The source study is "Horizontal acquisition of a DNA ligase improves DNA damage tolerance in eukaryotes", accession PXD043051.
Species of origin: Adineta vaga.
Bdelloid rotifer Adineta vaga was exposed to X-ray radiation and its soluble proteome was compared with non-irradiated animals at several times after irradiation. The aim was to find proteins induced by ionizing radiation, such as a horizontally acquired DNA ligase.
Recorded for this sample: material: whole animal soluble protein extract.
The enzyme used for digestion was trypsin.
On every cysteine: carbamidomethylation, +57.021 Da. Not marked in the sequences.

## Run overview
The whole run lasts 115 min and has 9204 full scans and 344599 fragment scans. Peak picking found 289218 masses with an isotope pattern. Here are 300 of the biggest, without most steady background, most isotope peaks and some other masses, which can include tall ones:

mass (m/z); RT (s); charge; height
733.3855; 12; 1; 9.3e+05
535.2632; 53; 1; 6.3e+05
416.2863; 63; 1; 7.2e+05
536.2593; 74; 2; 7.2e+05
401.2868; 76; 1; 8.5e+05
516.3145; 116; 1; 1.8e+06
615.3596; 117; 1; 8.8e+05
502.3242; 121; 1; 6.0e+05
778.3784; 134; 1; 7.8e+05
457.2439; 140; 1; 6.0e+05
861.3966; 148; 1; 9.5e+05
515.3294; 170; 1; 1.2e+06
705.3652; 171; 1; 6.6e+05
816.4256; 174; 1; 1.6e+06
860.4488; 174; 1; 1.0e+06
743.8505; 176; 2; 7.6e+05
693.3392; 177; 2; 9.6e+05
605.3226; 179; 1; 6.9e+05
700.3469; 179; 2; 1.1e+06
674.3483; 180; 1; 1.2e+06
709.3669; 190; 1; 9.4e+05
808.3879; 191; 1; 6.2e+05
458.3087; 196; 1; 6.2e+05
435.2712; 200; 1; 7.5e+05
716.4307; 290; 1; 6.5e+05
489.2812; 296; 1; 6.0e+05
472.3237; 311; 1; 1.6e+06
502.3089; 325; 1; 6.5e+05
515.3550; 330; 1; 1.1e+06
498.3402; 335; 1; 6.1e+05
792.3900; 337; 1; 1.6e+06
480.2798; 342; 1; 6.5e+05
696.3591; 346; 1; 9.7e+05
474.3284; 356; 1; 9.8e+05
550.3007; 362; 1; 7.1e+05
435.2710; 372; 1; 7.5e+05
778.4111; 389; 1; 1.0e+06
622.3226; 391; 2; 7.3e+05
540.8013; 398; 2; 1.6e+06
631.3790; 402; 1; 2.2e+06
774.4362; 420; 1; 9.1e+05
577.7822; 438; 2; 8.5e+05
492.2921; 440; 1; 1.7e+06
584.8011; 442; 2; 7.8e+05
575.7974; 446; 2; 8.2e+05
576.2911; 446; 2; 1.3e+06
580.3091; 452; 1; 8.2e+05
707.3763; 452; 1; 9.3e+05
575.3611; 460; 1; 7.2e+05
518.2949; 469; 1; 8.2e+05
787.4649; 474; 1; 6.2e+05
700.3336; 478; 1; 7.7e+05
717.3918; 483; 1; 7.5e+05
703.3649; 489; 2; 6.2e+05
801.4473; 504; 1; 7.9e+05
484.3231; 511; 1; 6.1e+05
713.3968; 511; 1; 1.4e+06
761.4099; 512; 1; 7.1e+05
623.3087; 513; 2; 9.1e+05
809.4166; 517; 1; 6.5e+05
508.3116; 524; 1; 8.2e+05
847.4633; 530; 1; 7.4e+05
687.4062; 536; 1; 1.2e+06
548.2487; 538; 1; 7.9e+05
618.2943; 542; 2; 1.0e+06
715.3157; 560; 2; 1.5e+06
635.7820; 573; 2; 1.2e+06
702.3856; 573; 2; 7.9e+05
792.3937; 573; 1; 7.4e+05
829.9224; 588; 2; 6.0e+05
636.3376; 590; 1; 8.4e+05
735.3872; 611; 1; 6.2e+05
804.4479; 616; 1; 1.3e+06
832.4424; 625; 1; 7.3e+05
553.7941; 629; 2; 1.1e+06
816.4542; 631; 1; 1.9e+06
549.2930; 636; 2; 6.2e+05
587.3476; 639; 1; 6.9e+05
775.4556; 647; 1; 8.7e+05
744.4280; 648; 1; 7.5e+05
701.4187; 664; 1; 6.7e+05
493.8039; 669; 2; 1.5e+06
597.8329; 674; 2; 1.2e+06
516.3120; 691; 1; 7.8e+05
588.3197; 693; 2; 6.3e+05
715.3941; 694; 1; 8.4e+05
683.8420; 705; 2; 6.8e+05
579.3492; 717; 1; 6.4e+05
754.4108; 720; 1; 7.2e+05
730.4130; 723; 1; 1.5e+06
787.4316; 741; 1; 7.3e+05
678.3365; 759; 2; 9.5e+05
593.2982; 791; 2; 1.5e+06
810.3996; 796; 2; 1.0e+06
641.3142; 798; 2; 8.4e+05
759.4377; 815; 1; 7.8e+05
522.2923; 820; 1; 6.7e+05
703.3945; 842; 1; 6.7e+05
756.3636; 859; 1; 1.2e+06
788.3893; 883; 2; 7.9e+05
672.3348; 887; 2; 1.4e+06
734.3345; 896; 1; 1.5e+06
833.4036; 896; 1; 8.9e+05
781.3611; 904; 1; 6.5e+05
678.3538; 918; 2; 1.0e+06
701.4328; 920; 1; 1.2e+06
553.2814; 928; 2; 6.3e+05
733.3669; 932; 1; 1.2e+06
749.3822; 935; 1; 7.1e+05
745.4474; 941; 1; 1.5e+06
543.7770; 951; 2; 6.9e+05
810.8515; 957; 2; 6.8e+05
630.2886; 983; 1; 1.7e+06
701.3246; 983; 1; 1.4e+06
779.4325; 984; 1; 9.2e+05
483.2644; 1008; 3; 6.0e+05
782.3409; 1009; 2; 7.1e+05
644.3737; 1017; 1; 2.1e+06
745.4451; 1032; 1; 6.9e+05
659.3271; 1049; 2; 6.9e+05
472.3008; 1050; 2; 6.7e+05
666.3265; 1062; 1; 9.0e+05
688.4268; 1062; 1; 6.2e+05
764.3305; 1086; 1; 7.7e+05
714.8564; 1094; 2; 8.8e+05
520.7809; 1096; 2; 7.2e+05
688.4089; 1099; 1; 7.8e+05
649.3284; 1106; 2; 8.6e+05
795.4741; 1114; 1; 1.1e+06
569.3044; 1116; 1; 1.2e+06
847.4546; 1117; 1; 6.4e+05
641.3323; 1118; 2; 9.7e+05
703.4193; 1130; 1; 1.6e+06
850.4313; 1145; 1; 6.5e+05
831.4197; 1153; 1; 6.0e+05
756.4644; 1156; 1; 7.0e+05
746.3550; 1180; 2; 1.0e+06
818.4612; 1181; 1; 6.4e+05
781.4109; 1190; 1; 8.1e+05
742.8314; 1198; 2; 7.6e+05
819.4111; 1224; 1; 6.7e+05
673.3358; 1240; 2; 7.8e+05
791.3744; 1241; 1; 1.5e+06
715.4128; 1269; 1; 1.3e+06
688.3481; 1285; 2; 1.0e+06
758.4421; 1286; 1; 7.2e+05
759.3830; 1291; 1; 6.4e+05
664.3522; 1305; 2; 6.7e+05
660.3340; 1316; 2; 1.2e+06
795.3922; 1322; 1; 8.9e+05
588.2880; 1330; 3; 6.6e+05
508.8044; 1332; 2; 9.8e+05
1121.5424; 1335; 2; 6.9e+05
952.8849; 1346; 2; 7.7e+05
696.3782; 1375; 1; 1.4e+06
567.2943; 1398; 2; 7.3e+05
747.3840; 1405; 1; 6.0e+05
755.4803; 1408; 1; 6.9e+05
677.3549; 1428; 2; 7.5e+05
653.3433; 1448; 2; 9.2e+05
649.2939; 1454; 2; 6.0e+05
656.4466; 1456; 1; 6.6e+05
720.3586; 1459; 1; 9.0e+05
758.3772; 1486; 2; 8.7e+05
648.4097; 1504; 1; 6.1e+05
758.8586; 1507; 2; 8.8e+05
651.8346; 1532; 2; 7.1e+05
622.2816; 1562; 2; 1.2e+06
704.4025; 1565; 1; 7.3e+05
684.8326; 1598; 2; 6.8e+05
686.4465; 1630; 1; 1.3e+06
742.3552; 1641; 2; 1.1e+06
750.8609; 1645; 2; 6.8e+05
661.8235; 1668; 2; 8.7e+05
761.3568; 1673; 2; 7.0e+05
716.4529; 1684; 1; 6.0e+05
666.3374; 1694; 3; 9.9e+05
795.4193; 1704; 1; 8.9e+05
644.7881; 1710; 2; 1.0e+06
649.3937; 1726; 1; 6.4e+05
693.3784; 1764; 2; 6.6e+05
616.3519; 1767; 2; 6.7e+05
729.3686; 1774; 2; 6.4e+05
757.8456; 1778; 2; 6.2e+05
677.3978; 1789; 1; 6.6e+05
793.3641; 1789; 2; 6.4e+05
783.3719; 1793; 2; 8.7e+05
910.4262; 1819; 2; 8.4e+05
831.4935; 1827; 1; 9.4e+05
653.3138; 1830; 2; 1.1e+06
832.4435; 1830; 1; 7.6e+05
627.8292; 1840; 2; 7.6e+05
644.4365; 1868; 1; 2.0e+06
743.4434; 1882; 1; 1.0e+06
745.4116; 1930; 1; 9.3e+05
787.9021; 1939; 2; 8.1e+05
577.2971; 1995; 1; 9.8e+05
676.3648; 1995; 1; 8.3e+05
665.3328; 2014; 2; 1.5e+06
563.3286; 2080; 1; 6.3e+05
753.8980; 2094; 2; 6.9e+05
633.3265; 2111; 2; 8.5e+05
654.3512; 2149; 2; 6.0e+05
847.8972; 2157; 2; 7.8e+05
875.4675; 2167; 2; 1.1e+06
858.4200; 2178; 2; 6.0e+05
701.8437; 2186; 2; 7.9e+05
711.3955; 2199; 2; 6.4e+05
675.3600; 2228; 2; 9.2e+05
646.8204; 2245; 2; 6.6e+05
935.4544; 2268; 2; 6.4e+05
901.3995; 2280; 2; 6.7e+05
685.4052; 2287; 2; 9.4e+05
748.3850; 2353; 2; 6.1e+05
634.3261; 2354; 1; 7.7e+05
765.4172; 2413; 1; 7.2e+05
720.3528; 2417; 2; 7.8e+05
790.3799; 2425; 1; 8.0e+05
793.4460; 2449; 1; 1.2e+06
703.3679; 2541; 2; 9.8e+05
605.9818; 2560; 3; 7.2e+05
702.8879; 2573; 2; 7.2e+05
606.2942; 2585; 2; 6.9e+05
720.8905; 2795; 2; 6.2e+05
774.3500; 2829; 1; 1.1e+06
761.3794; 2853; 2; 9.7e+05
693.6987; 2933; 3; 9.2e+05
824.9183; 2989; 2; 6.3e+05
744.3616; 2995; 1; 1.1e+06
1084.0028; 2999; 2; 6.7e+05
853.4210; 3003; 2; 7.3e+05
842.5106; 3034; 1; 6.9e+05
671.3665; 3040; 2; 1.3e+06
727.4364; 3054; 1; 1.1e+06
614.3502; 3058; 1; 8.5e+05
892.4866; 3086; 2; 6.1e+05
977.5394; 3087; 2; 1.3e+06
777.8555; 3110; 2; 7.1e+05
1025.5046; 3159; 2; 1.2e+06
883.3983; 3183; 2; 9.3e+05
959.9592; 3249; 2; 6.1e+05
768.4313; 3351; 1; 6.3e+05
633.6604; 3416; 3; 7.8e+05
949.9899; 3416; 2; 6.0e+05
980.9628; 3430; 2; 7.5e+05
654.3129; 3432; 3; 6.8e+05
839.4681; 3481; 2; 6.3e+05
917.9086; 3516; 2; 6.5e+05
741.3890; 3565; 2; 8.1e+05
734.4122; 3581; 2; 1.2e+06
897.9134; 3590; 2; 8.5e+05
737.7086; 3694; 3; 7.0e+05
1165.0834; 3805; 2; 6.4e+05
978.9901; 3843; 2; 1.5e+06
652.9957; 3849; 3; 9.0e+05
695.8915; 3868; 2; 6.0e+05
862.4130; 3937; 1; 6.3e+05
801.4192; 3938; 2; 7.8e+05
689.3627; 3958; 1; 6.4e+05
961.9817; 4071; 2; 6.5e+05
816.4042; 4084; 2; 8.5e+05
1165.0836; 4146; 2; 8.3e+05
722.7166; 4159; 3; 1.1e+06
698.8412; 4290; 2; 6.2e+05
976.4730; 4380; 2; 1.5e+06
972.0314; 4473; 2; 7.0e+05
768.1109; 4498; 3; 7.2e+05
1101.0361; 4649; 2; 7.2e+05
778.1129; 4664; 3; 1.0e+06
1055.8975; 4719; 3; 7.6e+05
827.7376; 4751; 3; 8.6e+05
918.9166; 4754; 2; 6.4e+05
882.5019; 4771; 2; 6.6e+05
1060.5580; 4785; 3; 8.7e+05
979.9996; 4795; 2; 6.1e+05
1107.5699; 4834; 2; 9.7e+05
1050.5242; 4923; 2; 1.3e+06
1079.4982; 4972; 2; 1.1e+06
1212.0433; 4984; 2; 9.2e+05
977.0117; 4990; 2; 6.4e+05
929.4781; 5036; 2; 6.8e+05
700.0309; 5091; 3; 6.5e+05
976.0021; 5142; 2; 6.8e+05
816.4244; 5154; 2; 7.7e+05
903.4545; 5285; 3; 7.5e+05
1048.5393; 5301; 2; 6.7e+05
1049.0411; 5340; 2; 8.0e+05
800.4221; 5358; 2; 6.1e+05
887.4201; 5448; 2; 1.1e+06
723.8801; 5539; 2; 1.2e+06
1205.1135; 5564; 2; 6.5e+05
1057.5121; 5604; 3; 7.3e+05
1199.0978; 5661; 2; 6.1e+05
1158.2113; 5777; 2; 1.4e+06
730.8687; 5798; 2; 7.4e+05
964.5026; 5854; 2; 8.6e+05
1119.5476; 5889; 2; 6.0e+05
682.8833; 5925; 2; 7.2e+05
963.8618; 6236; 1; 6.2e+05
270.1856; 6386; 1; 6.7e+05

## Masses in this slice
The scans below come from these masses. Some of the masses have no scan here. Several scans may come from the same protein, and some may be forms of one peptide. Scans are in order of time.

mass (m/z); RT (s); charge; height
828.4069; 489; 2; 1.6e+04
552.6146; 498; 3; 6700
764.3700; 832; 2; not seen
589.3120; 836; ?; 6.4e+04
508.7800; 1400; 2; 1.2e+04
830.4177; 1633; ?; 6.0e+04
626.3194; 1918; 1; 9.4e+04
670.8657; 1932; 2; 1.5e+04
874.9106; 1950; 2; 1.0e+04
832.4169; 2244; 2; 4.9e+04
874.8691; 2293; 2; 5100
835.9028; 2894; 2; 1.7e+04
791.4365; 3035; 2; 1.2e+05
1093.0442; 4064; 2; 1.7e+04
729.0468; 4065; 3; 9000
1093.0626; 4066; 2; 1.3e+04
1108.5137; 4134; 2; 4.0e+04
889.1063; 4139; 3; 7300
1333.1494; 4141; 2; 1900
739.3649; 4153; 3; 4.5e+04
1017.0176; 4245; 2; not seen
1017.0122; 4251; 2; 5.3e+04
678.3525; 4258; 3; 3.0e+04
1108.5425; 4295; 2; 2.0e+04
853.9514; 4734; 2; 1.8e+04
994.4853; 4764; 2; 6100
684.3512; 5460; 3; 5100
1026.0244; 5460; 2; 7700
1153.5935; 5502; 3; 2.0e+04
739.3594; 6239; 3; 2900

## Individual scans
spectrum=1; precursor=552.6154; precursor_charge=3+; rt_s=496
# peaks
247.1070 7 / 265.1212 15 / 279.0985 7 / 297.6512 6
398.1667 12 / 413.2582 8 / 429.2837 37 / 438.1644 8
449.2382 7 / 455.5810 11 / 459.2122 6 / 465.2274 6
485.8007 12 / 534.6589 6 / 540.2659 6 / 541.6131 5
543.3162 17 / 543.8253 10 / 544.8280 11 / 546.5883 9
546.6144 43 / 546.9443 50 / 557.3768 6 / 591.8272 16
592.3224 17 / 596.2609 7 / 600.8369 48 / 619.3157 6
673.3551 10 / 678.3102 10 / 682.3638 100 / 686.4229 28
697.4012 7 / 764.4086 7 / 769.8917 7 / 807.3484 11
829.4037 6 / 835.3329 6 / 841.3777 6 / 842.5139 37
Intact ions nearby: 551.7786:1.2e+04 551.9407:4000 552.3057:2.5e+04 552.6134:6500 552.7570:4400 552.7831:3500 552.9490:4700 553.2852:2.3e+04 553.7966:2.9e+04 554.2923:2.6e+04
Top candidate: EYYDDKGVEKPGKK (confidence 99%)
Source protein: Short-chain dehydrogenase/reductase 3 (EDS130_LOCUS34406, A0A815IXG2, Adineta ricciae)
Assigned peaks:
265.1212 a_2
279.0985 int(YD)
429.2837 y_4
438.1644 b_3-18
485.8007 y_9(2+)
543.3162 y_10(2+)
546.6144 precursor-18(3+)
546.9443 precursor-17(3+)
557.3768 y_5
591.8272 y_11-18(2+)
592.3224 y_11-17(2+)
600.8369 y_11(2+)
673.3551 y_12-18(2+)
682.3638 y_12(2+)
686.4229 y_6
842.5139 y_8

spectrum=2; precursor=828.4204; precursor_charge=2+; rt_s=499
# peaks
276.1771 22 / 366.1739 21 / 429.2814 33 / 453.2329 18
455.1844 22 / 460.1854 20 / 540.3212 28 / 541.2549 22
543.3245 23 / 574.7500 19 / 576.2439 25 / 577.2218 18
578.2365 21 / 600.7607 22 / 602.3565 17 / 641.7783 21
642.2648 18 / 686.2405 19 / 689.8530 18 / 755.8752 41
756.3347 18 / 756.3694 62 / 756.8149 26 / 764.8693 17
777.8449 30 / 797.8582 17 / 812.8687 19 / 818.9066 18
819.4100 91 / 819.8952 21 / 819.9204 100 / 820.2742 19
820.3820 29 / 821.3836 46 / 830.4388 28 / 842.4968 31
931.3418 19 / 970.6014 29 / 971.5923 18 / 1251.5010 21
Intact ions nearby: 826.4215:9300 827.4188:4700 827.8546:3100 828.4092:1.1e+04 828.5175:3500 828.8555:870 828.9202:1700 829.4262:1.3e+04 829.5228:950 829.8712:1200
Same neutral mass as scan 1, at another charge and at about the same time. Recurring here: scan 1's y_4, y_8 and y_10(2+).
Top candidate: EYYDDKGVEKPGKK (confidence 90%)
Source protein: Short-chain dehydrogenase/reductase 3 (EDS130_LOCUS34406, A0A815IXG2, Adineta ricciae)
Assigned peaks:
429.2814 y_4
543.3245 y_10(2+)
686.2405 b_5
819.4100 precursor-18(2+)
819.8952 precursor-17(2+)
842.4968 y_8
970.6014 y_9

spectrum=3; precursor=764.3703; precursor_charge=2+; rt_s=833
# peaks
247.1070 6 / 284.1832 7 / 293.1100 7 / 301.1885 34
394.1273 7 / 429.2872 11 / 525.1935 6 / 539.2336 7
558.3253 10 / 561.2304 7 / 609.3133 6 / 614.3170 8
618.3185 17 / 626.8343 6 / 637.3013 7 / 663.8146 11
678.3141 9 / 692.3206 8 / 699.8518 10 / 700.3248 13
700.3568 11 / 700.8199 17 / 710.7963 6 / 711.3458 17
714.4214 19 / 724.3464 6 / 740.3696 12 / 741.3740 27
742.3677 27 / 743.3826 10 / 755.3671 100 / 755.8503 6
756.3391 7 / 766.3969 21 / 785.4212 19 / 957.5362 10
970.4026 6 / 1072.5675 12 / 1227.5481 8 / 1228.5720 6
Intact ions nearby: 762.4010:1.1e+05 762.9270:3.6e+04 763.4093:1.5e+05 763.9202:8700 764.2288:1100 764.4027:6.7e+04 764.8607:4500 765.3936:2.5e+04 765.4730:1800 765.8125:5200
Relative to scan 1, the neutral mass is about 128.10 Da lighter. Shifted by that mass, divided by the ion's charge: scan 1's y_4 to 301.1885 (y_3 here), y_5 to 429.2872 (y_4 here), y_6 to 558.3253 (y_5 here), y_8 to 714.4214 (y_7 here), y_12(2+) to 618.3185 (y_11(2+) here).
Top candidate: EYYDDKGVEKPGK (confidence 99%)
Source protein: Short-chain dehydrogenase/reductase 3 (EDS130_LOCUS34406, A0A815IXG2, Adineta ricciae)
Assigned peaks:
293.1100 b_2
301.1885 y_3
394.1273 int(YDD)
429.2872 y_4
558.3253 y_5
609.3133 y_11-18(2+)
618.3185 y_11(2+)
699.8518 y_12(2+)
700.3568 y_12(2+) isotope
714.4214 y_7
755.3671 precursor-18(2+)
755.8503 precursor-17(2+)
957.5362 y_9
970.4026 b_8
1072.5675 y_10
1227.5481 b_10

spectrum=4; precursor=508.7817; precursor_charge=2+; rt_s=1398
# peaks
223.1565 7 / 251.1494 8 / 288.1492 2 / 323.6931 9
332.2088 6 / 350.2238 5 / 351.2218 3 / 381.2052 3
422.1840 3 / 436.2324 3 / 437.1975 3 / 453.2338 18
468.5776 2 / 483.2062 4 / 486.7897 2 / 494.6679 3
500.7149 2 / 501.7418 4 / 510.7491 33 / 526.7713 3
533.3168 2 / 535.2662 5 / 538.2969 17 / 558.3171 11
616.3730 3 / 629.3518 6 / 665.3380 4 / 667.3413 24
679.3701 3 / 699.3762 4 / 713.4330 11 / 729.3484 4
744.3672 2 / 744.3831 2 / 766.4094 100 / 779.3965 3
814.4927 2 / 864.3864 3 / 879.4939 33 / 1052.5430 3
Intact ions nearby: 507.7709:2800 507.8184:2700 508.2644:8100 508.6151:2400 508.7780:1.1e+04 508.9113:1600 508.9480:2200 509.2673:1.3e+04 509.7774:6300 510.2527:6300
Top candidate: HIVESLYR (confidence 99%)
Source protein: a variant or close relative of pantothenate kinase (XAT740_LOCUS39335, A0A815SZS7, Adineta ricciae)
Assigned peaks:
223.1565 a_2
251.1494 b_2
332.2088 b_3-18
350.2238 b_3
538.2969 y_4
667.3413 y_5
679.3701 b_6
766.4094 y_6
879.4939 y_7

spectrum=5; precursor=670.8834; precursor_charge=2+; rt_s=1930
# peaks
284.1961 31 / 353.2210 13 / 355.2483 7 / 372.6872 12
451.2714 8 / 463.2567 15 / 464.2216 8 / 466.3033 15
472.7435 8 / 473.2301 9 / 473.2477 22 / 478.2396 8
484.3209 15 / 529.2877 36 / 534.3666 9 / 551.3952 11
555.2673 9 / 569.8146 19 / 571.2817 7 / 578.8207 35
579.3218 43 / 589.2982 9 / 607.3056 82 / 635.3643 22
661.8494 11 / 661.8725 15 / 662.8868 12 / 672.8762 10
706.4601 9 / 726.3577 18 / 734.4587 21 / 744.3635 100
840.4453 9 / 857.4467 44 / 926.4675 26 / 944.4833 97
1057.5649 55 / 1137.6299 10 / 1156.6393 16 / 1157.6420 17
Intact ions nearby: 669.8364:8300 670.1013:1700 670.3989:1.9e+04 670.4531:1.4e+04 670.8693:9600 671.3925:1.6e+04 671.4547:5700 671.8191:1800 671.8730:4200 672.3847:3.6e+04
Top candidate: ALVLSLHGSTGTGK (confidence 99%)
Source protein: pantothenate kinase (XAT740_LOCUS39335, A0A815SZS7, Adineta ricciae)
Assigned peaks:
284.1961 b_3
372.6872 y_8(2+)
451.2714 int(LSLH)
463.2567 y_5
466.3033 b_5-18
472.7435 y_10(2+)
484.3209 b_5
529.2877 y_11(2+)
569.8146 y_12-18(2+)
578.8207 y_12(2+)
579.3218 y_12(2+) isotope
589.2982 y_7-18
607.3056 y_7
635.3643 y_13(2+)
661.8725 precursor-18(2+)
706.4601 a_7
726.3577 y_8-18
734.4587 b_7
744.3635 y_8
857.4467 y_9
926.4675 y_10-18
944.4833 y_10
1057.5649 y_11
1137.6299 b_12
1156.6393 y_12
1157.6420 y_12 isotope

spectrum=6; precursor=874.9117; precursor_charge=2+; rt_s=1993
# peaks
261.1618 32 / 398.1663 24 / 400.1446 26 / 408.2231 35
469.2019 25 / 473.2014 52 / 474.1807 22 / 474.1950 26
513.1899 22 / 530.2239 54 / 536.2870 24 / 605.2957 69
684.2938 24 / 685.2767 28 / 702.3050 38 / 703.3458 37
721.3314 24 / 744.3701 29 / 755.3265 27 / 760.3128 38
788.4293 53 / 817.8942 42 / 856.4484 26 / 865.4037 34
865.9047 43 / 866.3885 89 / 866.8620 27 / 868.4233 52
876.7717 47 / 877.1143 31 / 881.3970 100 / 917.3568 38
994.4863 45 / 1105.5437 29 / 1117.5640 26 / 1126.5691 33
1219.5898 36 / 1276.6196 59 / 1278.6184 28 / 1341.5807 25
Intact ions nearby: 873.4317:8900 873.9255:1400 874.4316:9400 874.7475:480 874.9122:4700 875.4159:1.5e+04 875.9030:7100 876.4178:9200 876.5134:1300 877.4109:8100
Top candidate: NTEQGPQISEEQFNK (confidence 99%)
Source protein: Aldehyde dehydrogenase domain-containing protein (XAT740_LOCUS31426, A0A815HBD0, Adineta ricciae)
Assigned peaks:
408.2231 y_3
473.2014 b_4
474.1807 int(SEEQ)
513.1899 b_5-17
530.2239 b_5
536.2870 y_4
755.3265 b_7
817.8942 y_14(2+)
865.9047 precursor-18(2+)
866.3885 precursor-17(2+)
868.4233 b_8
881.3970 y_7
994.4863 y_8
1219.5898 y_10
1276.6196 y_11
1341.5807 b_12

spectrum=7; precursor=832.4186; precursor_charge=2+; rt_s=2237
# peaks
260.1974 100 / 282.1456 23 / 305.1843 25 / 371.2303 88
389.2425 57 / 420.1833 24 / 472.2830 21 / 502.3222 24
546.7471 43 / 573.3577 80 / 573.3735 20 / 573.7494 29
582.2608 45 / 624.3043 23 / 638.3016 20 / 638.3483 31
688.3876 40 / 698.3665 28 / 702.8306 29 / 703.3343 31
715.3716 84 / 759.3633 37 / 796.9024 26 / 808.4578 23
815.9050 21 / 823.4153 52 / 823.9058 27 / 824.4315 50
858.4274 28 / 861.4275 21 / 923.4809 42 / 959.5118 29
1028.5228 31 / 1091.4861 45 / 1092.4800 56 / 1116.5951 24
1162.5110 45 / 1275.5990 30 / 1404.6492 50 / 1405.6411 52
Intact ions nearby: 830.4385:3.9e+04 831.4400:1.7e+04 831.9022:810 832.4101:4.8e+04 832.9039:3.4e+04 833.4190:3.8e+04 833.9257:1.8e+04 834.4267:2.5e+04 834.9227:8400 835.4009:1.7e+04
Top candidate: unknown

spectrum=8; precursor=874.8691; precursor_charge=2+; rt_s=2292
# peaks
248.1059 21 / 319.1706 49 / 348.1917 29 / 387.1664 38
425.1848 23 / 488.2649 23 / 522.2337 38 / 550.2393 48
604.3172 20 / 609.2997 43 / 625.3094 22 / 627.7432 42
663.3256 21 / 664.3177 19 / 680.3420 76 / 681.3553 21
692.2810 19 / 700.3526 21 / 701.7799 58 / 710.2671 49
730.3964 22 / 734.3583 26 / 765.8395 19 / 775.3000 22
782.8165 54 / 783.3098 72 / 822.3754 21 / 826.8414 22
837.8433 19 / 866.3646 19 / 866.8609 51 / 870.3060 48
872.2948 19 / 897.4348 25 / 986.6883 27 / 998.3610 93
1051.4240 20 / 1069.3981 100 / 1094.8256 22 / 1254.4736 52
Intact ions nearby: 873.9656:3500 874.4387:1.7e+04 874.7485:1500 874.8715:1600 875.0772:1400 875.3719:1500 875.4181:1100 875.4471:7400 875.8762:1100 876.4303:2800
Top candidate: ALYFNAAQCCCAGSR (confidence 99%)
Source protein: Aldehyde dehydrogenase domain-containing protein (XAT740_LOCUS31426, A0A815HBD0, Adineta ricciae)
Assigned peaks:
319.1706 y_3
348.1917 b_3
425.1848 int(YFN)
550.2393 y_5
609.2997 b_5
627.7432 y_11(2+)
663.3256 b_6-17
680.3420 b_6
692.2810 y_12-18(2+)
710.2671 y_6
734.3583 b_7-17
782.8165 y_13(2+)
866.3646 precursor-17(2+)
870.3060 y_7
998.3610 y_8
1069.3981 y_9
1254.4736 y_11

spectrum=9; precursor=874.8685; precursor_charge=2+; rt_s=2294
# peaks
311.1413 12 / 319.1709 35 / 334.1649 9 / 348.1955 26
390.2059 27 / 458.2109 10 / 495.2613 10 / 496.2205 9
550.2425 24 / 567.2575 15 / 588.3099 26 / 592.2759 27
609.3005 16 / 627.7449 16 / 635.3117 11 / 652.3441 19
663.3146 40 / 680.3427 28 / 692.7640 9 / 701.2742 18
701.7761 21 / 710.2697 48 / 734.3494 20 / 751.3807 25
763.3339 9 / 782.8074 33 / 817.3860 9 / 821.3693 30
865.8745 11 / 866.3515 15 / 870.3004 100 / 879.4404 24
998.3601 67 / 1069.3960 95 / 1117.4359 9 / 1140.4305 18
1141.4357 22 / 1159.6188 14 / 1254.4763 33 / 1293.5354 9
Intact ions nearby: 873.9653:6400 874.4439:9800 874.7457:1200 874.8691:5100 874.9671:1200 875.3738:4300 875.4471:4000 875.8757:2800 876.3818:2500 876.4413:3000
The same precursor as scan 8 and at about the same time. The peaks in common include scan 8's y_5, y_6, y_7, y_8, y_9, y_11, y_11(2+) and y_13(2+).
Top candidate: ALYFNAAQCCCAGSR (confidence 99%)
Source protein: Aldehyde dehydrogenase domain-containing protein (XAT740_LOCUS31426, A0A815HBD0, Adineta ricciae)
Assigned peaks:
311.1413 int(YF)
319.1709 y_3
348.1955 b_3
390.2059 y_4
495.2613 b_4
496.2205 int(YFNA)
550.2425 y_5
592.2759 b_5-17
609.3005 b_5
627.7449 y_11(2+)
652.3441 a_6
663.3146 b_6-17
680.3427 b_6
692.7640 y_12-17(2+)
701.2742 y_12(2+)
701.7761 y_12(2+) isotope
710.2697 y_6
734.3494 b_7-17
751.3807 b_7
782.8074 y_13(2+)
865.8745 precursor-18(2+)
866.3515 precursor-17(2+)
870.3004 y_7
879.4404 b_8
998.3601 y_8
1069.3960 y_9
1140.4305 y_10
1141.4357 y_10 isotope
1254.4763 y_11

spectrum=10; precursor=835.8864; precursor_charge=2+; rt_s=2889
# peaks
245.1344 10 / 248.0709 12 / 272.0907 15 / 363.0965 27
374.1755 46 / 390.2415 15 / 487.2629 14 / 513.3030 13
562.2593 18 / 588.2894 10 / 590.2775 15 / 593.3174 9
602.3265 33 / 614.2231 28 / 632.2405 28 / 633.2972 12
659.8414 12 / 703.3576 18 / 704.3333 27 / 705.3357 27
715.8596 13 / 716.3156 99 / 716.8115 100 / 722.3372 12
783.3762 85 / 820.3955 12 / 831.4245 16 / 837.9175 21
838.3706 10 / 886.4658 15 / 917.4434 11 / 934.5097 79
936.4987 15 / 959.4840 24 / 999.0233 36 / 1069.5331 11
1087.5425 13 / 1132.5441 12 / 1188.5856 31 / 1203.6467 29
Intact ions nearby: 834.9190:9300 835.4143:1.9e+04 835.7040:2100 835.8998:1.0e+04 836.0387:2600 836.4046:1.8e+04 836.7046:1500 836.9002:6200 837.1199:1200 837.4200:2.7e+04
Top candidate: no confident match

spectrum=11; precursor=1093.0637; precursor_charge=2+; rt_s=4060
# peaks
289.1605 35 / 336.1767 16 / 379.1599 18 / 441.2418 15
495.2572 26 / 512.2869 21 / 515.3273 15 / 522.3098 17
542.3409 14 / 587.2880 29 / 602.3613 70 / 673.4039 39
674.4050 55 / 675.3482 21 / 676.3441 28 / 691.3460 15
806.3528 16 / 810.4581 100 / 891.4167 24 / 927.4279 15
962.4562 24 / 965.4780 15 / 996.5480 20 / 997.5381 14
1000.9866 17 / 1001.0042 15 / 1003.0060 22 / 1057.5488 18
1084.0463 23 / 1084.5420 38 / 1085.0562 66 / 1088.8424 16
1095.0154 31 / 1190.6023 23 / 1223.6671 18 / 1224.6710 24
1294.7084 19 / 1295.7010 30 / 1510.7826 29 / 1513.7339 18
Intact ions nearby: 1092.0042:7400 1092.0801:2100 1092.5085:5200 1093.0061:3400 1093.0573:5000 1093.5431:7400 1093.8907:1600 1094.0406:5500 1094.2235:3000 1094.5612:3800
Top candidate: ALANAAFSESGGLWHASLINR (confidence 99%)
Source protein: pantothenate kinase (XAT740_LOCUS39335, A0A815SZS7, Adineta ricciae)
Assigned peaks:
289.1605 y_2
441.2418 b_5
495.2572 b_6-17
512.2869 b_6
515.3273 y_4
602.3613 y_5
673.4039 y_6
810.4581 y_7
962.4562 b_10
965.4780 y_18(2+)
996.5480 y_8
1001.0042 y_19(2+)
1057.5488 y_20(2+)
1084.0463 precursor-18(2+)
1084.5420 precursor-17(2+)
1223.6671 y_11
1224.6710 y_11 isotope

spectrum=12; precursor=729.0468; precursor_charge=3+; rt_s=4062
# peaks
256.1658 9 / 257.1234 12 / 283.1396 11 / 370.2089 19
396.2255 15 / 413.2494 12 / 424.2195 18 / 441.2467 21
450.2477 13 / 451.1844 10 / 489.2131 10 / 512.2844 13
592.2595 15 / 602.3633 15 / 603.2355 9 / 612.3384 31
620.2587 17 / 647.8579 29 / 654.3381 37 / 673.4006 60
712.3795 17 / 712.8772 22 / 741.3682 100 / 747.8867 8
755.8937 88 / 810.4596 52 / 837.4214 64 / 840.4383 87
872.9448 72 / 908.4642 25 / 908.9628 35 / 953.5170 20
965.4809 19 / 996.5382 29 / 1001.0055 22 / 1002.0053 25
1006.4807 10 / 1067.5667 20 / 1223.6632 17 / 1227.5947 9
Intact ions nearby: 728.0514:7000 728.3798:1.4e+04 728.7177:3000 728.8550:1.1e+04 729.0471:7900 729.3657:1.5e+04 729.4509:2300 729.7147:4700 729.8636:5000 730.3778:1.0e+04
The same neutral mass as scan 11, at another charge and at about the same time. Recurring here: that scan's b_6, y_5, y_6, y_7, y_8, y_11, y_18(2+) and y_19(2+).
Top candidate: ALANAAFSESGGLWHASLINR (confidence 99%)
Source protein: pantothenate kinase (XAT740_LOCUS39335, A0A815SZS7, Adineta ricciae)
Assigned peaks:
256.1658 b_3
257.1234 int(ANA)
370.2089 b_4
413.2494 a_5
424.2195 b_5-17
441.2467 b_5
451.1844 int(FSES)
512.2844 b_6
602.3633 y_5
612.3384 y_11(2+)
673.4006 y_6
810.4596 y_7
837.4214 y_15(2+)
872.9448 y_16(2+)
908.4642 y_17(2+)
908.9628 y_17(2+) isotope
965.4809 y_18(2+)
996.5382 y_8
1001.0055 y_19(2+)
1223.6632 y_11

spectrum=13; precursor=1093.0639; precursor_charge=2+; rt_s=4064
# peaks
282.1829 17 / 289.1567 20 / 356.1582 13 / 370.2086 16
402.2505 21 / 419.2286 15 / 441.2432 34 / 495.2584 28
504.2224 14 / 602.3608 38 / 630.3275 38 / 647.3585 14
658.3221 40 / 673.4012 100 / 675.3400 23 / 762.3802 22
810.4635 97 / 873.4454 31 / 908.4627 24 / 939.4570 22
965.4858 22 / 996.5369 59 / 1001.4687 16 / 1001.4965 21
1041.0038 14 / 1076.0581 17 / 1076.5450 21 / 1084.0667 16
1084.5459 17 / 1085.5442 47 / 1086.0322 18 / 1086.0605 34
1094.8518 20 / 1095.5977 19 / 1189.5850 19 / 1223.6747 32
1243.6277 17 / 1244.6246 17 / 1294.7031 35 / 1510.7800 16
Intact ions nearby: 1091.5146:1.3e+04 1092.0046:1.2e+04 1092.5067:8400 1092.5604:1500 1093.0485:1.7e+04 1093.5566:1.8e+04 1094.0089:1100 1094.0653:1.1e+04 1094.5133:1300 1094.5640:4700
Same precursor as scan 11 and at about the same time. Shared peaks include that scan's b_5, y_2, y_5, y_6, y_7, y_8, y_11 and y_18(2+).
Top candidate: ALANAAFSESGGLWHASLINR (confidence 99%)
Source protein: pantothenate kinase (XAT740_LOCUS39335, A0A815SZS7, Adineta ricciae)
Assigned peaks:
289.1567 y_2
370.2086 b_4
402.2505 y_3
441.2432 b_5
495.2584 b_6-17
602.3608 y_5
673.4012 y_6
810.4635 y_7
908.4627 y_17(2+)
965.4858 y_18(2+)
996.5369 y_8
1001.4687 b_11-18
1084.0667 precursor-18(2+)
1084.5459 precursor-17(2+)
1189.5850 b_13
1223.6747 y_11

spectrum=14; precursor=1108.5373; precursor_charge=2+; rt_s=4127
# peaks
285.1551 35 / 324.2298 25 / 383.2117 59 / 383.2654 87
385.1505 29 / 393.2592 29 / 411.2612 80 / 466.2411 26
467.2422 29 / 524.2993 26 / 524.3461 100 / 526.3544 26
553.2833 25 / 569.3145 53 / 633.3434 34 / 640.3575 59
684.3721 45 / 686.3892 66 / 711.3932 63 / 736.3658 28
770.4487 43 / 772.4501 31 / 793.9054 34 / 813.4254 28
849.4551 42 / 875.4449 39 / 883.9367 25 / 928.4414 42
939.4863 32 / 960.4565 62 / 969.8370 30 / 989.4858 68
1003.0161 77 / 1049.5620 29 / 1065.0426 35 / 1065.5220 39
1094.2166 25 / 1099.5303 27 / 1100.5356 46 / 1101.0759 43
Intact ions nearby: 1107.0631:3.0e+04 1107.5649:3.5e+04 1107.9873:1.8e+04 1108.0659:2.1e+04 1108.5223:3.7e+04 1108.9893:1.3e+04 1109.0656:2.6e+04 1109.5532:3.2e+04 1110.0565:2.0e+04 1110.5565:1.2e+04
Top candidate: SPLIICEDADLDQAAQVAHK and a sodium ion in place of a proton (+21.982 Da), position not fixed by the fragments (confidence 25%)
Source protein: Aldehyde dehydrogenase domain-containing protein (XAT740_LOCUS31426, A0A815HBD0, Adineta ricciae), if the peptide is right
Assigned peaks:
324.2298 int(PLI)
383.2654 a_4
411.2612 b_4
524.3461 b_5
684.3721 b_6
813.4254 b_7
928.4414 b_8
989.4858 y_9
1099.5303 precursor-18(2+)

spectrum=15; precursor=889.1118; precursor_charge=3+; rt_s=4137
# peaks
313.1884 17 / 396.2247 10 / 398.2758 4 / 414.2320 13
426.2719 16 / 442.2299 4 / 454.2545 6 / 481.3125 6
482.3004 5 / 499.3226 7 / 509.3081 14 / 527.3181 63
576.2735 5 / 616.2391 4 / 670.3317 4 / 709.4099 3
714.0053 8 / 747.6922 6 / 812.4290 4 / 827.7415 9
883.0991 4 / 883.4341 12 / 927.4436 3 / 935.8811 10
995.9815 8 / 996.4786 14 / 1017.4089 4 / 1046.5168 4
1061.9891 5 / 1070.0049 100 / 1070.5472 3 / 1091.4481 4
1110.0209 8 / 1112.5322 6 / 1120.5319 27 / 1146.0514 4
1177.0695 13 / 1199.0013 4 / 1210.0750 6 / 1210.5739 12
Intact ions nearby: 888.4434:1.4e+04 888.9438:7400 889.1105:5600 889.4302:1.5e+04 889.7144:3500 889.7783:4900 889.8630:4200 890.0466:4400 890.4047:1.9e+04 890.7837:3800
Top candidate: LAQLTPGMSGADLANICNEAALHAAR (confidence 90%)
Source protein: AAA+ ATPase domain-containing protein (XAT740_LOCUS51122, A0A816CTN1, Adineta ricciae)
Assigned peaks:
313.1884 b_3
398.2758 a_4
414.2320 int(AQLT)
426.2719 b_4
454.2545 y_4
499.3226 a_5
509.3081 b_5-18
527.3181 b_5
670.3317 y_12(2+)
709.4099 y_7
812.4290 b_8
827.7415 y_24(3+)
883.0991 precursor-18(3+)
883.4341 precursor-17(3+)
927.4436 y_18(2+)
1070.0049 y_21(2+)
1112.5322 y_10
1120.5319 y_22(2+)
1177.0695 y_23(2+)
1210.5739 b_24(2+)

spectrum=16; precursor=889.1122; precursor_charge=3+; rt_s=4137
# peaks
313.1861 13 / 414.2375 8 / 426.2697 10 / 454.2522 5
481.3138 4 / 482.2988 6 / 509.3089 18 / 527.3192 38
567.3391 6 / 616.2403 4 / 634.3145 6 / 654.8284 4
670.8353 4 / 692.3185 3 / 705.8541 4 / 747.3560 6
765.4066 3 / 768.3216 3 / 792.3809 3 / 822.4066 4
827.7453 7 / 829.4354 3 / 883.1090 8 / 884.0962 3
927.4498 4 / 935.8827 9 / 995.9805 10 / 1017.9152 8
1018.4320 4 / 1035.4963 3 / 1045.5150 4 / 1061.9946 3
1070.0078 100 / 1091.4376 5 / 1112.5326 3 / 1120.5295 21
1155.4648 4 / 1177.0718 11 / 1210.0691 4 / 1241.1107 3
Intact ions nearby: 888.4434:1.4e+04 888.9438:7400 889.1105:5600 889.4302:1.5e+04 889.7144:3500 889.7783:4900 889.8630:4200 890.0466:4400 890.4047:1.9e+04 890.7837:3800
The same precursor as scan 15 and at about the same time. Shared peaks include scan 15's b_4, b_5, y_4, y_10, y_18(2+), y_21(2+), y_22(2+) and y_23(2+).
Top candidate: LAQLTPGMSGADLANICNEAALHAAR (confidence 90%)
Source protein: AAA+ ATPase domain-containing protein (XAT740_LOCUS51122, A0A816CTN1, Adineta ricciae)
Assigned peaks:
313.1861 b_3
414.2375 int(AQLT)
426.2697 b_4
454.2522 y_4
509.3089 b_5-18
527.3192 b_5
567.3391 y_5
705.8541 y_13(2+)
883.1090 precursor-18(3+)
927.4498 y_18(2+)
1070.0078 y_21(2+)
1112.5326 y_10
1120.5295 y_22(2+)
1177.0718 y_23(2+)
1241.1107 y_24(2+)

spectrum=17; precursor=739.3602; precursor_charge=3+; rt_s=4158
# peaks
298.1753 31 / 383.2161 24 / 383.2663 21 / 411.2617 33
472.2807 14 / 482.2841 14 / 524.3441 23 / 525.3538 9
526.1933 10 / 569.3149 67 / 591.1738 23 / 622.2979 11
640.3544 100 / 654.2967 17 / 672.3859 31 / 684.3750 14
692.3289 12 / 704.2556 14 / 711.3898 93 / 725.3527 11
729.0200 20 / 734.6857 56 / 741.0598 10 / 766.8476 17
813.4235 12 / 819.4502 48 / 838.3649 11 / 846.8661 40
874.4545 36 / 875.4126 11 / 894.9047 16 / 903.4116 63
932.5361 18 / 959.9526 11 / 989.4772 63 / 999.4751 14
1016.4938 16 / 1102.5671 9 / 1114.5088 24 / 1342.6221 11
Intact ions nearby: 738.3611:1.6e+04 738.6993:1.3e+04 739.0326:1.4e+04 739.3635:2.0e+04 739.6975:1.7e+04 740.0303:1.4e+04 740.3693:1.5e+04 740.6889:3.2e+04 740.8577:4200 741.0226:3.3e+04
Top candidate: not identified

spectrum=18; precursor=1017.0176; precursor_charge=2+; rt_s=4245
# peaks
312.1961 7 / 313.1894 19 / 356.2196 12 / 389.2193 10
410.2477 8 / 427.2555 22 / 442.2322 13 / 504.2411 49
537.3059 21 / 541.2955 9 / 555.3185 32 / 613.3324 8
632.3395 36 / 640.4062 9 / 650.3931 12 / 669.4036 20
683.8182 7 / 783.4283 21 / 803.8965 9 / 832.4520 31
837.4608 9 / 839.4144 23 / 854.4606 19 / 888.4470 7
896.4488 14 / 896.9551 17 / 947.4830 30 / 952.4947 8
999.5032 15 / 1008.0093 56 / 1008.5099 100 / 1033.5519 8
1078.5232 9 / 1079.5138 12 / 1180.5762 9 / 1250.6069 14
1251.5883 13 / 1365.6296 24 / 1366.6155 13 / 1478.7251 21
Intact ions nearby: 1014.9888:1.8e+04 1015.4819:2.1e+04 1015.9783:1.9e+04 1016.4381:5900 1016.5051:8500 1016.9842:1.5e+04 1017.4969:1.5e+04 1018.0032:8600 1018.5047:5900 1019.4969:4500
Top candidate: ELLAQLDATMDSVKD[+14.0157]NQK (confidence 35%); alternatively ELLAQLDATMD[+14.0157]SVKDNQK (confidence 20%); alternatively ELLAQLDATMDSVK[+14.0157]DNQK (confidence 20%)
The peaks do not settle the modification site.
Source protein: Uncharacterized protein (XAT740_LOCUS11904, A0A814EYG1, Adineta ricciae), if the peptide is right
Assigned peaks (first sequence):
313.1894 int(LAQ)
356.2196 b_3
389.2193 y_3
427.2555 b_4
537.3059 b_5-18
555.3185 b_5
650.3931 b_6-18
783.4283 b_7
803.8965 y_14(2+)
832.4520 y_7
839.4144 y_15(2+)
854.4606 b_8
947.4830 y_8
952.4947 y_17(2+)
1008.0093 precursor-18(2+)
1008.5099 precursor-17(2+)
1078.5232 y_9
1250.6069 y_11
1365.6296 y_12
1478.7251 y_13

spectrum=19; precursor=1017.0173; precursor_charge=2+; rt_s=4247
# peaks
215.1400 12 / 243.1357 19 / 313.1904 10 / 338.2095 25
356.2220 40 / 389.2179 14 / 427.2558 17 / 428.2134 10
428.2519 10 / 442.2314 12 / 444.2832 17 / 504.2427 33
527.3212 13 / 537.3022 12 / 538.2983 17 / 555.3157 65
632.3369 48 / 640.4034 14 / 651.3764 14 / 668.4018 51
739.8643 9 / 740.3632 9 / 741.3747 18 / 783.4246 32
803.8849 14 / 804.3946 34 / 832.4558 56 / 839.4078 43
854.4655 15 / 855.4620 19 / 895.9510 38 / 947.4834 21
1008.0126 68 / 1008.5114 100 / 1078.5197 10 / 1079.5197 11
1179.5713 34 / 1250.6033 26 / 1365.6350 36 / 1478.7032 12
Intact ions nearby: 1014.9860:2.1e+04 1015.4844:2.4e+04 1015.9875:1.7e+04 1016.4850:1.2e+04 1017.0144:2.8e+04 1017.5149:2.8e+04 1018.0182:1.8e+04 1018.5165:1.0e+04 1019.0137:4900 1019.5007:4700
Top candidate: ELLAQLDATMDSVK[+14.0157]DNQK (confidence 20%); alternatively ELLAQLDATMD[+14.0157]SVKDNQK (confidence 20%)
The peaks do not settle the modification site.
Source protein: Uncharacterized protein (XAT740_LOCUS11904, A0A814EYG1, Adineta ricciae), if the peptide is right
Assigned peaks (first sequence):
215.1400 a_2
243.1357 b_2
313.1904 int(LAQ)
338.2095 b_3-18
356.2220 b_3
389.2179 y_3
427.2558 b_4
428.2134 int(AQLD)
504.2427 y_4
527.3212 a_5
537.3022 b_5-18
555.3157 b_5
640.4034 a_6
651.3764 b_6-17
668.4018 b_6
739.8643 y_13(2+)
740.3632 y_13(2+) isotope
783.4246 b_7
803.8849 y_14(2+)
832.4558 y_7
839.4078 y_15(2+)
854.4655 b_8
895.9510 y_16(2+)
947.4834 y_8
1008.0126 precursor-18(2+)
1008.5114 precursor-17(2+)
1078.5197 y_9
1079.5197 y_9 isotope
1179.5713 y_10
1250.6033 y_11
1365.6350 y_12
1478.7032 y_13

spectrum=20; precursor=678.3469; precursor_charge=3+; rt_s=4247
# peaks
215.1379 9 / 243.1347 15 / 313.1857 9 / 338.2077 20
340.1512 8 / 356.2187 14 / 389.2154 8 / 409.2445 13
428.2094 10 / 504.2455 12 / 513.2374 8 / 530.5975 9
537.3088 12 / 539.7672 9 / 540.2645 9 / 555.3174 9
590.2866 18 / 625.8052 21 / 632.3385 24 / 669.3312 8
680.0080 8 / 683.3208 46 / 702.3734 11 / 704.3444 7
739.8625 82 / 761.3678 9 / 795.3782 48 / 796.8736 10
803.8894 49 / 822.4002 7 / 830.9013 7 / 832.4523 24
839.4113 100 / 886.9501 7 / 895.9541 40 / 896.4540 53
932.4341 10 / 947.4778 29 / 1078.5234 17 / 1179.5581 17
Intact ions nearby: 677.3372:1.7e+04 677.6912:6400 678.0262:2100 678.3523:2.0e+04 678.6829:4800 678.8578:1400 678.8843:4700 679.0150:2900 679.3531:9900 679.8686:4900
Top candidate: ELLAQLDATMD[+14.0157]SVKDNQK (confidence 45%); alternatively ELLAQLDATMDSVK[+14.0157]DNQK (confidence 10%); alternatively ELLAQLDATMDSVKD[+14.0157]NQK (confidence 10%)
The peaks do not settle the modification site.
Source protein: Uncharacterized protein (XAT740_LOCUS11904, A0A814EYG1, Adineta ricciae), if the peptide is right
Assigned peaks (first sequence):
215.1379 a_2
243.1347 b_2
313.1857 int(LAQ)
338.2077 b_3-18
356.2187 b_3
389.2154 y_3
409.2445 b_4-18
504.2455 y_4
537.3088 b_5-18
539.7672 y_9(2+)
540.2645 y_9(2+) isotope
555.3174 b_5
590.2866 y_10(2+)
625.8052 y_11(2+)
632.3385 y_5
683.3208 y_12(2+)
739.8625 y_13(2+)
795.3782 y_14-17(2+)
803.8894 y_14(2+)
830.9013 y_15-17(2+)
839.4113 y_15(2+)
886.9501 y_16-18(2+)
895.9541 y_16(2+)
896.4540 y_16(2+) isotope
947.4778 y_8
1078.5234 y_9

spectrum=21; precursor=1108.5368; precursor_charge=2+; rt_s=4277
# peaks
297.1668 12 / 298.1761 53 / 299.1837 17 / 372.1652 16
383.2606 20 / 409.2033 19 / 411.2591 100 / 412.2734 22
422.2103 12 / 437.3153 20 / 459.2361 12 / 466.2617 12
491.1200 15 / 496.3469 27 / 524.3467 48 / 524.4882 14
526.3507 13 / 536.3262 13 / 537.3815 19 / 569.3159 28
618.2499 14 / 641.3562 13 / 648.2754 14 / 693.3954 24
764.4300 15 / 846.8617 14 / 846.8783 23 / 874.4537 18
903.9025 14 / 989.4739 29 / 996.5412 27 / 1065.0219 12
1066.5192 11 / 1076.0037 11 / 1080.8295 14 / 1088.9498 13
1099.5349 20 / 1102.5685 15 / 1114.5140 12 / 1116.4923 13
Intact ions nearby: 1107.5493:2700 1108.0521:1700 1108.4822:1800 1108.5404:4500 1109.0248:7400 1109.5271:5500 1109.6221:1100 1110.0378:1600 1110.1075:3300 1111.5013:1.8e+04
Top candidate: SPLIICEDADLDQAAQVAHK with a sodium ion in place of a proton (+21.982 Da) (unlocalised) (confidence 40%)
Source protein: Aldehyde dehydrogenase domain-containing protein (XAT740_LOCUS31426, A0A815HBD0, Adineta ricciae), if the peptide is right
Assigned peaks:
298.1761 b_3
411.2591 b_4
437.3153 int(PLII)
496.3469 a_5
524.3467 b_5
846.8617 y_15(2+)
989.4739 y_9
1065.0219 y_19(2+)
1099.5349 precursor-18(2+)
1102.5685 y_10
1114.5140 b_10

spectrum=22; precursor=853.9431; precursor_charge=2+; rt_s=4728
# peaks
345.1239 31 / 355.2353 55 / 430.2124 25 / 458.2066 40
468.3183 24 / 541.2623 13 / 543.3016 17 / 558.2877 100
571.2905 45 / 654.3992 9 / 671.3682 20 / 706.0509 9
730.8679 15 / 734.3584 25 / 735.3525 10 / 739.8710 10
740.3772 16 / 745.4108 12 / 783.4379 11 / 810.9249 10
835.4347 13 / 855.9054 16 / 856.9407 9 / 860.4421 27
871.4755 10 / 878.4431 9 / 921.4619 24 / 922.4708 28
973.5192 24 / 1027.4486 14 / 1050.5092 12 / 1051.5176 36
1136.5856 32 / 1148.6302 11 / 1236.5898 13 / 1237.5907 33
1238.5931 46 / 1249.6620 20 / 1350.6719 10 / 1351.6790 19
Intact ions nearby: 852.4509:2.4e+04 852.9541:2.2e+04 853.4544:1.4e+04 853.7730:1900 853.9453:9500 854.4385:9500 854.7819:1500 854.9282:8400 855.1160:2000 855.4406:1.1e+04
Top candidate: SPCIIYIDEIDAIGK (confidence 90%)
Source protein: AAA+ ATPase domain-containing protein (XAT740_LOCUS51122, A0A816CTN1, Adineta ricciae)
Assigned peaks:
345.1239 b_3
430.2124 a_4
458.2066 b_4
571.2905 b_5
734.3584 b_6
745.4108 y_7
860.4421 y_8
973.5192 y_9
1136.5856 y_10
1249.6620 y_11

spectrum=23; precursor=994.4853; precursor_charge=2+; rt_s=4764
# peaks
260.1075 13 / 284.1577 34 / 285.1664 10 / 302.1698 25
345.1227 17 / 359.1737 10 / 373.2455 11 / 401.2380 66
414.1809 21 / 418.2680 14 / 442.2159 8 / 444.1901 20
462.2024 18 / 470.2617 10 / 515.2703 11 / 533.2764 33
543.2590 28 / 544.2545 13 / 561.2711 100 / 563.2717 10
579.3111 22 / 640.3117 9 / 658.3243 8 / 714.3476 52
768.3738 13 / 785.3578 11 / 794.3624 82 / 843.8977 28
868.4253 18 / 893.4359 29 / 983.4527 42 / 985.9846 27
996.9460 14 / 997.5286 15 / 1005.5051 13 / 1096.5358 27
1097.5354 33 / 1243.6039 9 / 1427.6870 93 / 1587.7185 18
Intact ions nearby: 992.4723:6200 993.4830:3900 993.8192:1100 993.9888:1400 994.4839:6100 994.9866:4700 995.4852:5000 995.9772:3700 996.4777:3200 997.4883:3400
Top candidate: TTVVCPSFIDTGMFEGVK (confidence 99%)
Source protein: Short-chain dehydrogenase/reductase 3 (EDS130_LOCUS34406, A0A815IXG2, Adineta ricciae)
Assigned peaks:
260.1075 int(VC)
284.1577 b_3-18
302.1698 b_3
345.1227 int(CPS)
359.1737 int(VVC)
373.2455 a_4
401.2380 b_4
444.1901 int(VCPS)
533.2764 a_5
543.2590 b_5-18
561.2711 b_5
579.3111 y_5
640.3117 b_6-18
658.3243 b_6
714.3476 y_13(2+)
785.3578 y_14-18(2+)
794.3624 y_14(2+)
843.8977 y_15(2+)
868.4253 y_8
893.4359 y_16(2+)
983.4527 y_9
1005.5051 b_9
1096.5358 y_10
1097.5354 y_10 isotope
1243.6039 y_11
1427.6870 y_13
1587.7185 y_14

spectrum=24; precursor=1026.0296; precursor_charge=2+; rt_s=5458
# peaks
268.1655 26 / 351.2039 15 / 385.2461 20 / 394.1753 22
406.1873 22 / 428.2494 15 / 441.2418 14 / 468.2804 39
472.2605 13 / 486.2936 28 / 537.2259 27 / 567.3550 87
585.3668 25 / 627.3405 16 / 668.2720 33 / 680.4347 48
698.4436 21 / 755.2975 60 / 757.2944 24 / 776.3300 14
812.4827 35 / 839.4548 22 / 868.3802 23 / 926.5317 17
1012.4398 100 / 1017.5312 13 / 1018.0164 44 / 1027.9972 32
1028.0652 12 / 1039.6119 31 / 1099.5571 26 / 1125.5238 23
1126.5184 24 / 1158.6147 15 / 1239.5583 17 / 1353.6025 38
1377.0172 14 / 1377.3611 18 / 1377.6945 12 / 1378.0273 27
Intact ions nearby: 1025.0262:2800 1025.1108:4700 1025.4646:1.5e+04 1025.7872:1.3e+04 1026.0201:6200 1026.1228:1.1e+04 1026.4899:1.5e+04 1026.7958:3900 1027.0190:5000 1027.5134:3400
Top candidate: ATLVTVLNNIGSISMMCAR (confidence 99%)
Source protein: pantothenate kinase (XAT740_LOCUS39335, A0A815SZS7, Adineta ricciae)
Assigned peaks:
268.1655 b_3-18
385.2461 b_4
406.1873 y_3
428.2494 int(TVLN)
468.2804 b_5-18
486.2936 b_5
537.2259 y_4
567.3550 b_6-18
585.3668 b_6
668.2720 y_5
680.4347 b_7-18
698.4436 b_7
755.2975 y_6
812.4827 b_8
868.3802 y_7
926.5317 b_9
1012.4398 y_9
1017.5312 precursor-17(2+)
1039.6119 b_10
1125.5238 y_10
1126.5184 y_10 isotope
1239.5583 y_11
1353.6025 y_12

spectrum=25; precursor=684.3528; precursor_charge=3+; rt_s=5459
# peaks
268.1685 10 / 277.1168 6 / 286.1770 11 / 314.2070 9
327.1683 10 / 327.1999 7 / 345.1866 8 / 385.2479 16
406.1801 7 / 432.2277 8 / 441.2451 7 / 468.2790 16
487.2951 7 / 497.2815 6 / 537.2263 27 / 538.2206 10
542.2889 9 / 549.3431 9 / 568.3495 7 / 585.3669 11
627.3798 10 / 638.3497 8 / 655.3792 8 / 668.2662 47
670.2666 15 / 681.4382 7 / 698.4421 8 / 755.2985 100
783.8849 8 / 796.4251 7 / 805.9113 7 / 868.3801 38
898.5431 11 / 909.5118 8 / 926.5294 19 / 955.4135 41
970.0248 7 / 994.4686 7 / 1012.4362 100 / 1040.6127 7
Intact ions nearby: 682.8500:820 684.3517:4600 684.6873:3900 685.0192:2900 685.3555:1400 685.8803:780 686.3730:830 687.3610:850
Same neutral mass as scan 24, in a different charge state and at about the same time. Recurring here: that scan's b_4, b_7, b_9, y_4, y_5, y_6, y_7 and y_9.
Top candidate: ATLVTVLNNIGSISMMCAR (confidence 99%)
Source protein: pantothenate kinase (XAT740_LOCUS39335, A0A815SZS7, Adineta ricciae)
Assigned peaks:
268.1685 b_3-18
286.1770 b_3
314.2070 int(TLV)
327.1999 int(VLN)
385.2479 b_4
441.2451 int(VLNN)
468.2790 b_5-18
537.2263 y_4
668.2662 y_5
698.4421 b_7
755.2985 y_6
868.3801 y_7
926.5294 b_9
955.4135 y_8
1012.4362 y_9

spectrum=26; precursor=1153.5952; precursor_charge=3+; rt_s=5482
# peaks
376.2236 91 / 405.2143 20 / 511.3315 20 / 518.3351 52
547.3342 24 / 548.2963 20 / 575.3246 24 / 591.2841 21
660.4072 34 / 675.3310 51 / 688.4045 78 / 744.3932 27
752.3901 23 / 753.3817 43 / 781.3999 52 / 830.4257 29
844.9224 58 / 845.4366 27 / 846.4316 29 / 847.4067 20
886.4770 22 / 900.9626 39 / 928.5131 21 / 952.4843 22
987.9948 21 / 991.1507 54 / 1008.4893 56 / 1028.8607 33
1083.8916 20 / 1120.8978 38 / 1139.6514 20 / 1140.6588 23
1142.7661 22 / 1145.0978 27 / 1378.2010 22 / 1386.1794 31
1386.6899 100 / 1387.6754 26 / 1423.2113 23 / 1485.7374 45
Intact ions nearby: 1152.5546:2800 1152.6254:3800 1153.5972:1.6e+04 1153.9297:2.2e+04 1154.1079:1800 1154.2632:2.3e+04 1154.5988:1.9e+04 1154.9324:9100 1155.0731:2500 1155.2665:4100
Top candidate: no reliable match

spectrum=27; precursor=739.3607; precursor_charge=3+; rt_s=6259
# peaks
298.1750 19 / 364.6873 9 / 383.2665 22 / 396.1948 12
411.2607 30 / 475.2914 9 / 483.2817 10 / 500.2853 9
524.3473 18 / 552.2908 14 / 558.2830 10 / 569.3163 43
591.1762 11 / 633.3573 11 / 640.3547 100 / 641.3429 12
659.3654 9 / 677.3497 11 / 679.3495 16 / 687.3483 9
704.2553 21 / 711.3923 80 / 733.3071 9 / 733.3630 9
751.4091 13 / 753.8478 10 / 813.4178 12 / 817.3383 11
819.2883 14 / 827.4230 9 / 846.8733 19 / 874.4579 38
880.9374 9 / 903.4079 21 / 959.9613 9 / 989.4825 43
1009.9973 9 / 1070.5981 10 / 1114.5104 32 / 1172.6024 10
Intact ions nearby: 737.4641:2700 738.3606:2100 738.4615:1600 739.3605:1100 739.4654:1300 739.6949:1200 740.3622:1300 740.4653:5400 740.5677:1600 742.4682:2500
Top candidate: SPLIICEDADLDQAAQVAHK with a sodium ion in place of a proton (+21.982 Da) (unlocalised) (confidence 40%)
Source protein: Aldehyde dehydrogenase domain-containing protein (XAT740_LOCUS31426, A0A815HBD0, Adineta ricciae), if the peptide is right
Assigned peaks:
298.1750 b_3
383.2665 a_4
411.2607 b_4
524.3473 b_5
733.3630 precursor-18(3+)
813.4178 b_7
846.8733 y_15(2+)
903.4079 y_16(2+)
959.9613 y_17(2+)
989.4825 y_9
1114.5104 b_10

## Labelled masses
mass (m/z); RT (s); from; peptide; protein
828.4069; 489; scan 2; EYYDDKGVEKPGKK; Short-chain dehydrogenase/reductase 3 (A0A815IXG2)
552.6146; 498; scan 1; EYYDDKGVEKPGKK; Short-chain dehydrogenase/reductase 3 (A0A815IXG2)
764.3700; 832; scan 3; EYYDDKGVEKPGK; Short-chain dehydrogenase/reductase 3 (A0A815IXG2)
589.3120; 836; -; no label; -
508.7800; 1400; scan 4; HIVESLYR; a variant or close relative of pantothenate kinase (A0A815SZS7)
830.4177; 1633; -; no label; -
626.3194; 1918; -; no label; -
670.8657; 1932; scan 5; ALVLSLHGSTGTGK; pantothenate kinase (A0A815SZS7)
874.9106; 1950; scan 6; NTEQGPQISEEQFNK; Aldehyde dehydrogenase domain-containing protein (A0A815HBD0)
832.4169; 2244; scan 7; no label; -
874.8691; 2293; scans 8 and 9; ALYFNAAQCCCAGSR; Aldehyde dehydrogenase domain-containing protein (A0A815HBD0)
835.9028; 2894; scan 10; no label; -
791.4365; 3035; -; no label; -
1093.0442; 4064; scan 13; ALANAAFSESGGLWHASLINR; pantothenate kinase (A0A815SZS7)
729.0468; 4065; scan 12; ALANAAFSESGGLWHASLINR; pantothenate kinase (A0A815SZS7)
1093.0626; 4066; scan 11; ALANAAFSESGGLWHASLINR; pantothenate kinase (A0A815SZS7)
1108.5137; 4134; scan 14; SPLIICEDADLDQAAQVAHK with a sodium ion in place of a proton (+21.982 Da); the site is not settled (only a guess); Aldehyde dehydrogenase domain-containing protein (A0A815HBD0), if the peptide is right
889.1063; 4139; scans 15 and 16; LAQLTPGMSGADLANICNEAALHAAR; AAA+ ATPase domain-containing protein (A0A816CTN1)
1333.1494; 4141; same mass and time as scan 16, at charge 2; LAQLTPGMSGADLANICNEAALHAAR; AAA+ ATPase domain-containing protein (A0A816CTN1)
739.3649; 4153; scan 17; no label; -
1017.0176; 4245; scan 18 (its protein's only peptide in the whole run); ELLAQLDATMDSVKD[+14.0157]NQK (only a guess); Uncharacterized protein (A0A814EYG1), if the peptide is right (rests on one peptide)
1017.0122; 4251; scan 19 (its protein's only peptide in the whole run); ELLAQLDATMDSVK[+14.0157]DNQK (only a guess); Uncharacterized protein (A0A814EYG1), if the peptide is right (rests on one peptide)
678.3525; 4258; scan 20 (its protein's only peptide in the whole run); ELLAQLDATMD[+14.0157]SVKDNQK (only a guess); Uncharacterized protein (A0A814EYG1), if the peptide is right (rests on one peptide)
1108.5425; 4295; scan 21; SPLIICEDADLDQAAQVAHK plus a sodium ion in place of a proton (+21.982 Da), site not determined (only a guess); Aldehyde dehydrogenase domain-containing protein (A0A815HBD0), if the peptide is right
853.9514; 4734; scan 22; SPCIIYIDEIDAIGK; AAA+ ATPase domain-containing protein (A0A816CTN1)
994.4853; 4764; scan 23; TTVVCPSFIDTGMFEGVK; Short-chain dehydrogenase/reductase 3 (A0A815IXG2)
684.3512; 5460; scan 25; ATLVTVLNNIGSISMMCAR; pantothenate kinase (A0A815SZS7)
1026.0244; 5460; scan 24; ATLVTVLNNIGSISMMCAR; pantothenate kinase (A0A815SZS7)
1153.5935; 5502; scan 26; no label; -
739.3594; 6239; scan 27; SPLIICEDADLDQAAQVAHK with a sodium ion in place of a proton (+21.982 Da) (unlocalised) (only a guess); Aldehyde dehydrogenase domain-containing protein (A0A815HBD0), if the peptide is right

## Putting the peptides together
- Scans 1, 2, 3 and 23: 3 peptides of Short-chain dehydrogenase/reductase 3 (EDS130_LOCUS34406, A0A815IXG2, Adineta ricciae). These scans cover residues 90-103 and 370-387 of its 456 residues.
- Scans 4, 5, 11, 12, 13, 24 and 25: 4 peptides of pantothenate kinase (XAT740_LOCUS39335, A0A815SZS7, Adineta ricciae) or of its close relatives.
- Scans 6, 8 and 9: 2 peptides of Aldehyde dehydrogenase domain-containing protein (XAT740_LOCUS31426, A0A815HBD0, Adineta ricciae). These scans cover residues 288-302 and 333-347 of its 491 residues. Scans 14, 21 and 27 may belong here too.
- Scans 15, 16 and 22: 2 peptides of AAA+ ATPase domain-containing protein (XAT740_LOCUS51122, A0A816CTN1, Adineta ricciae). These scans cover residues 425-439 and 535-560 of its 826 residues.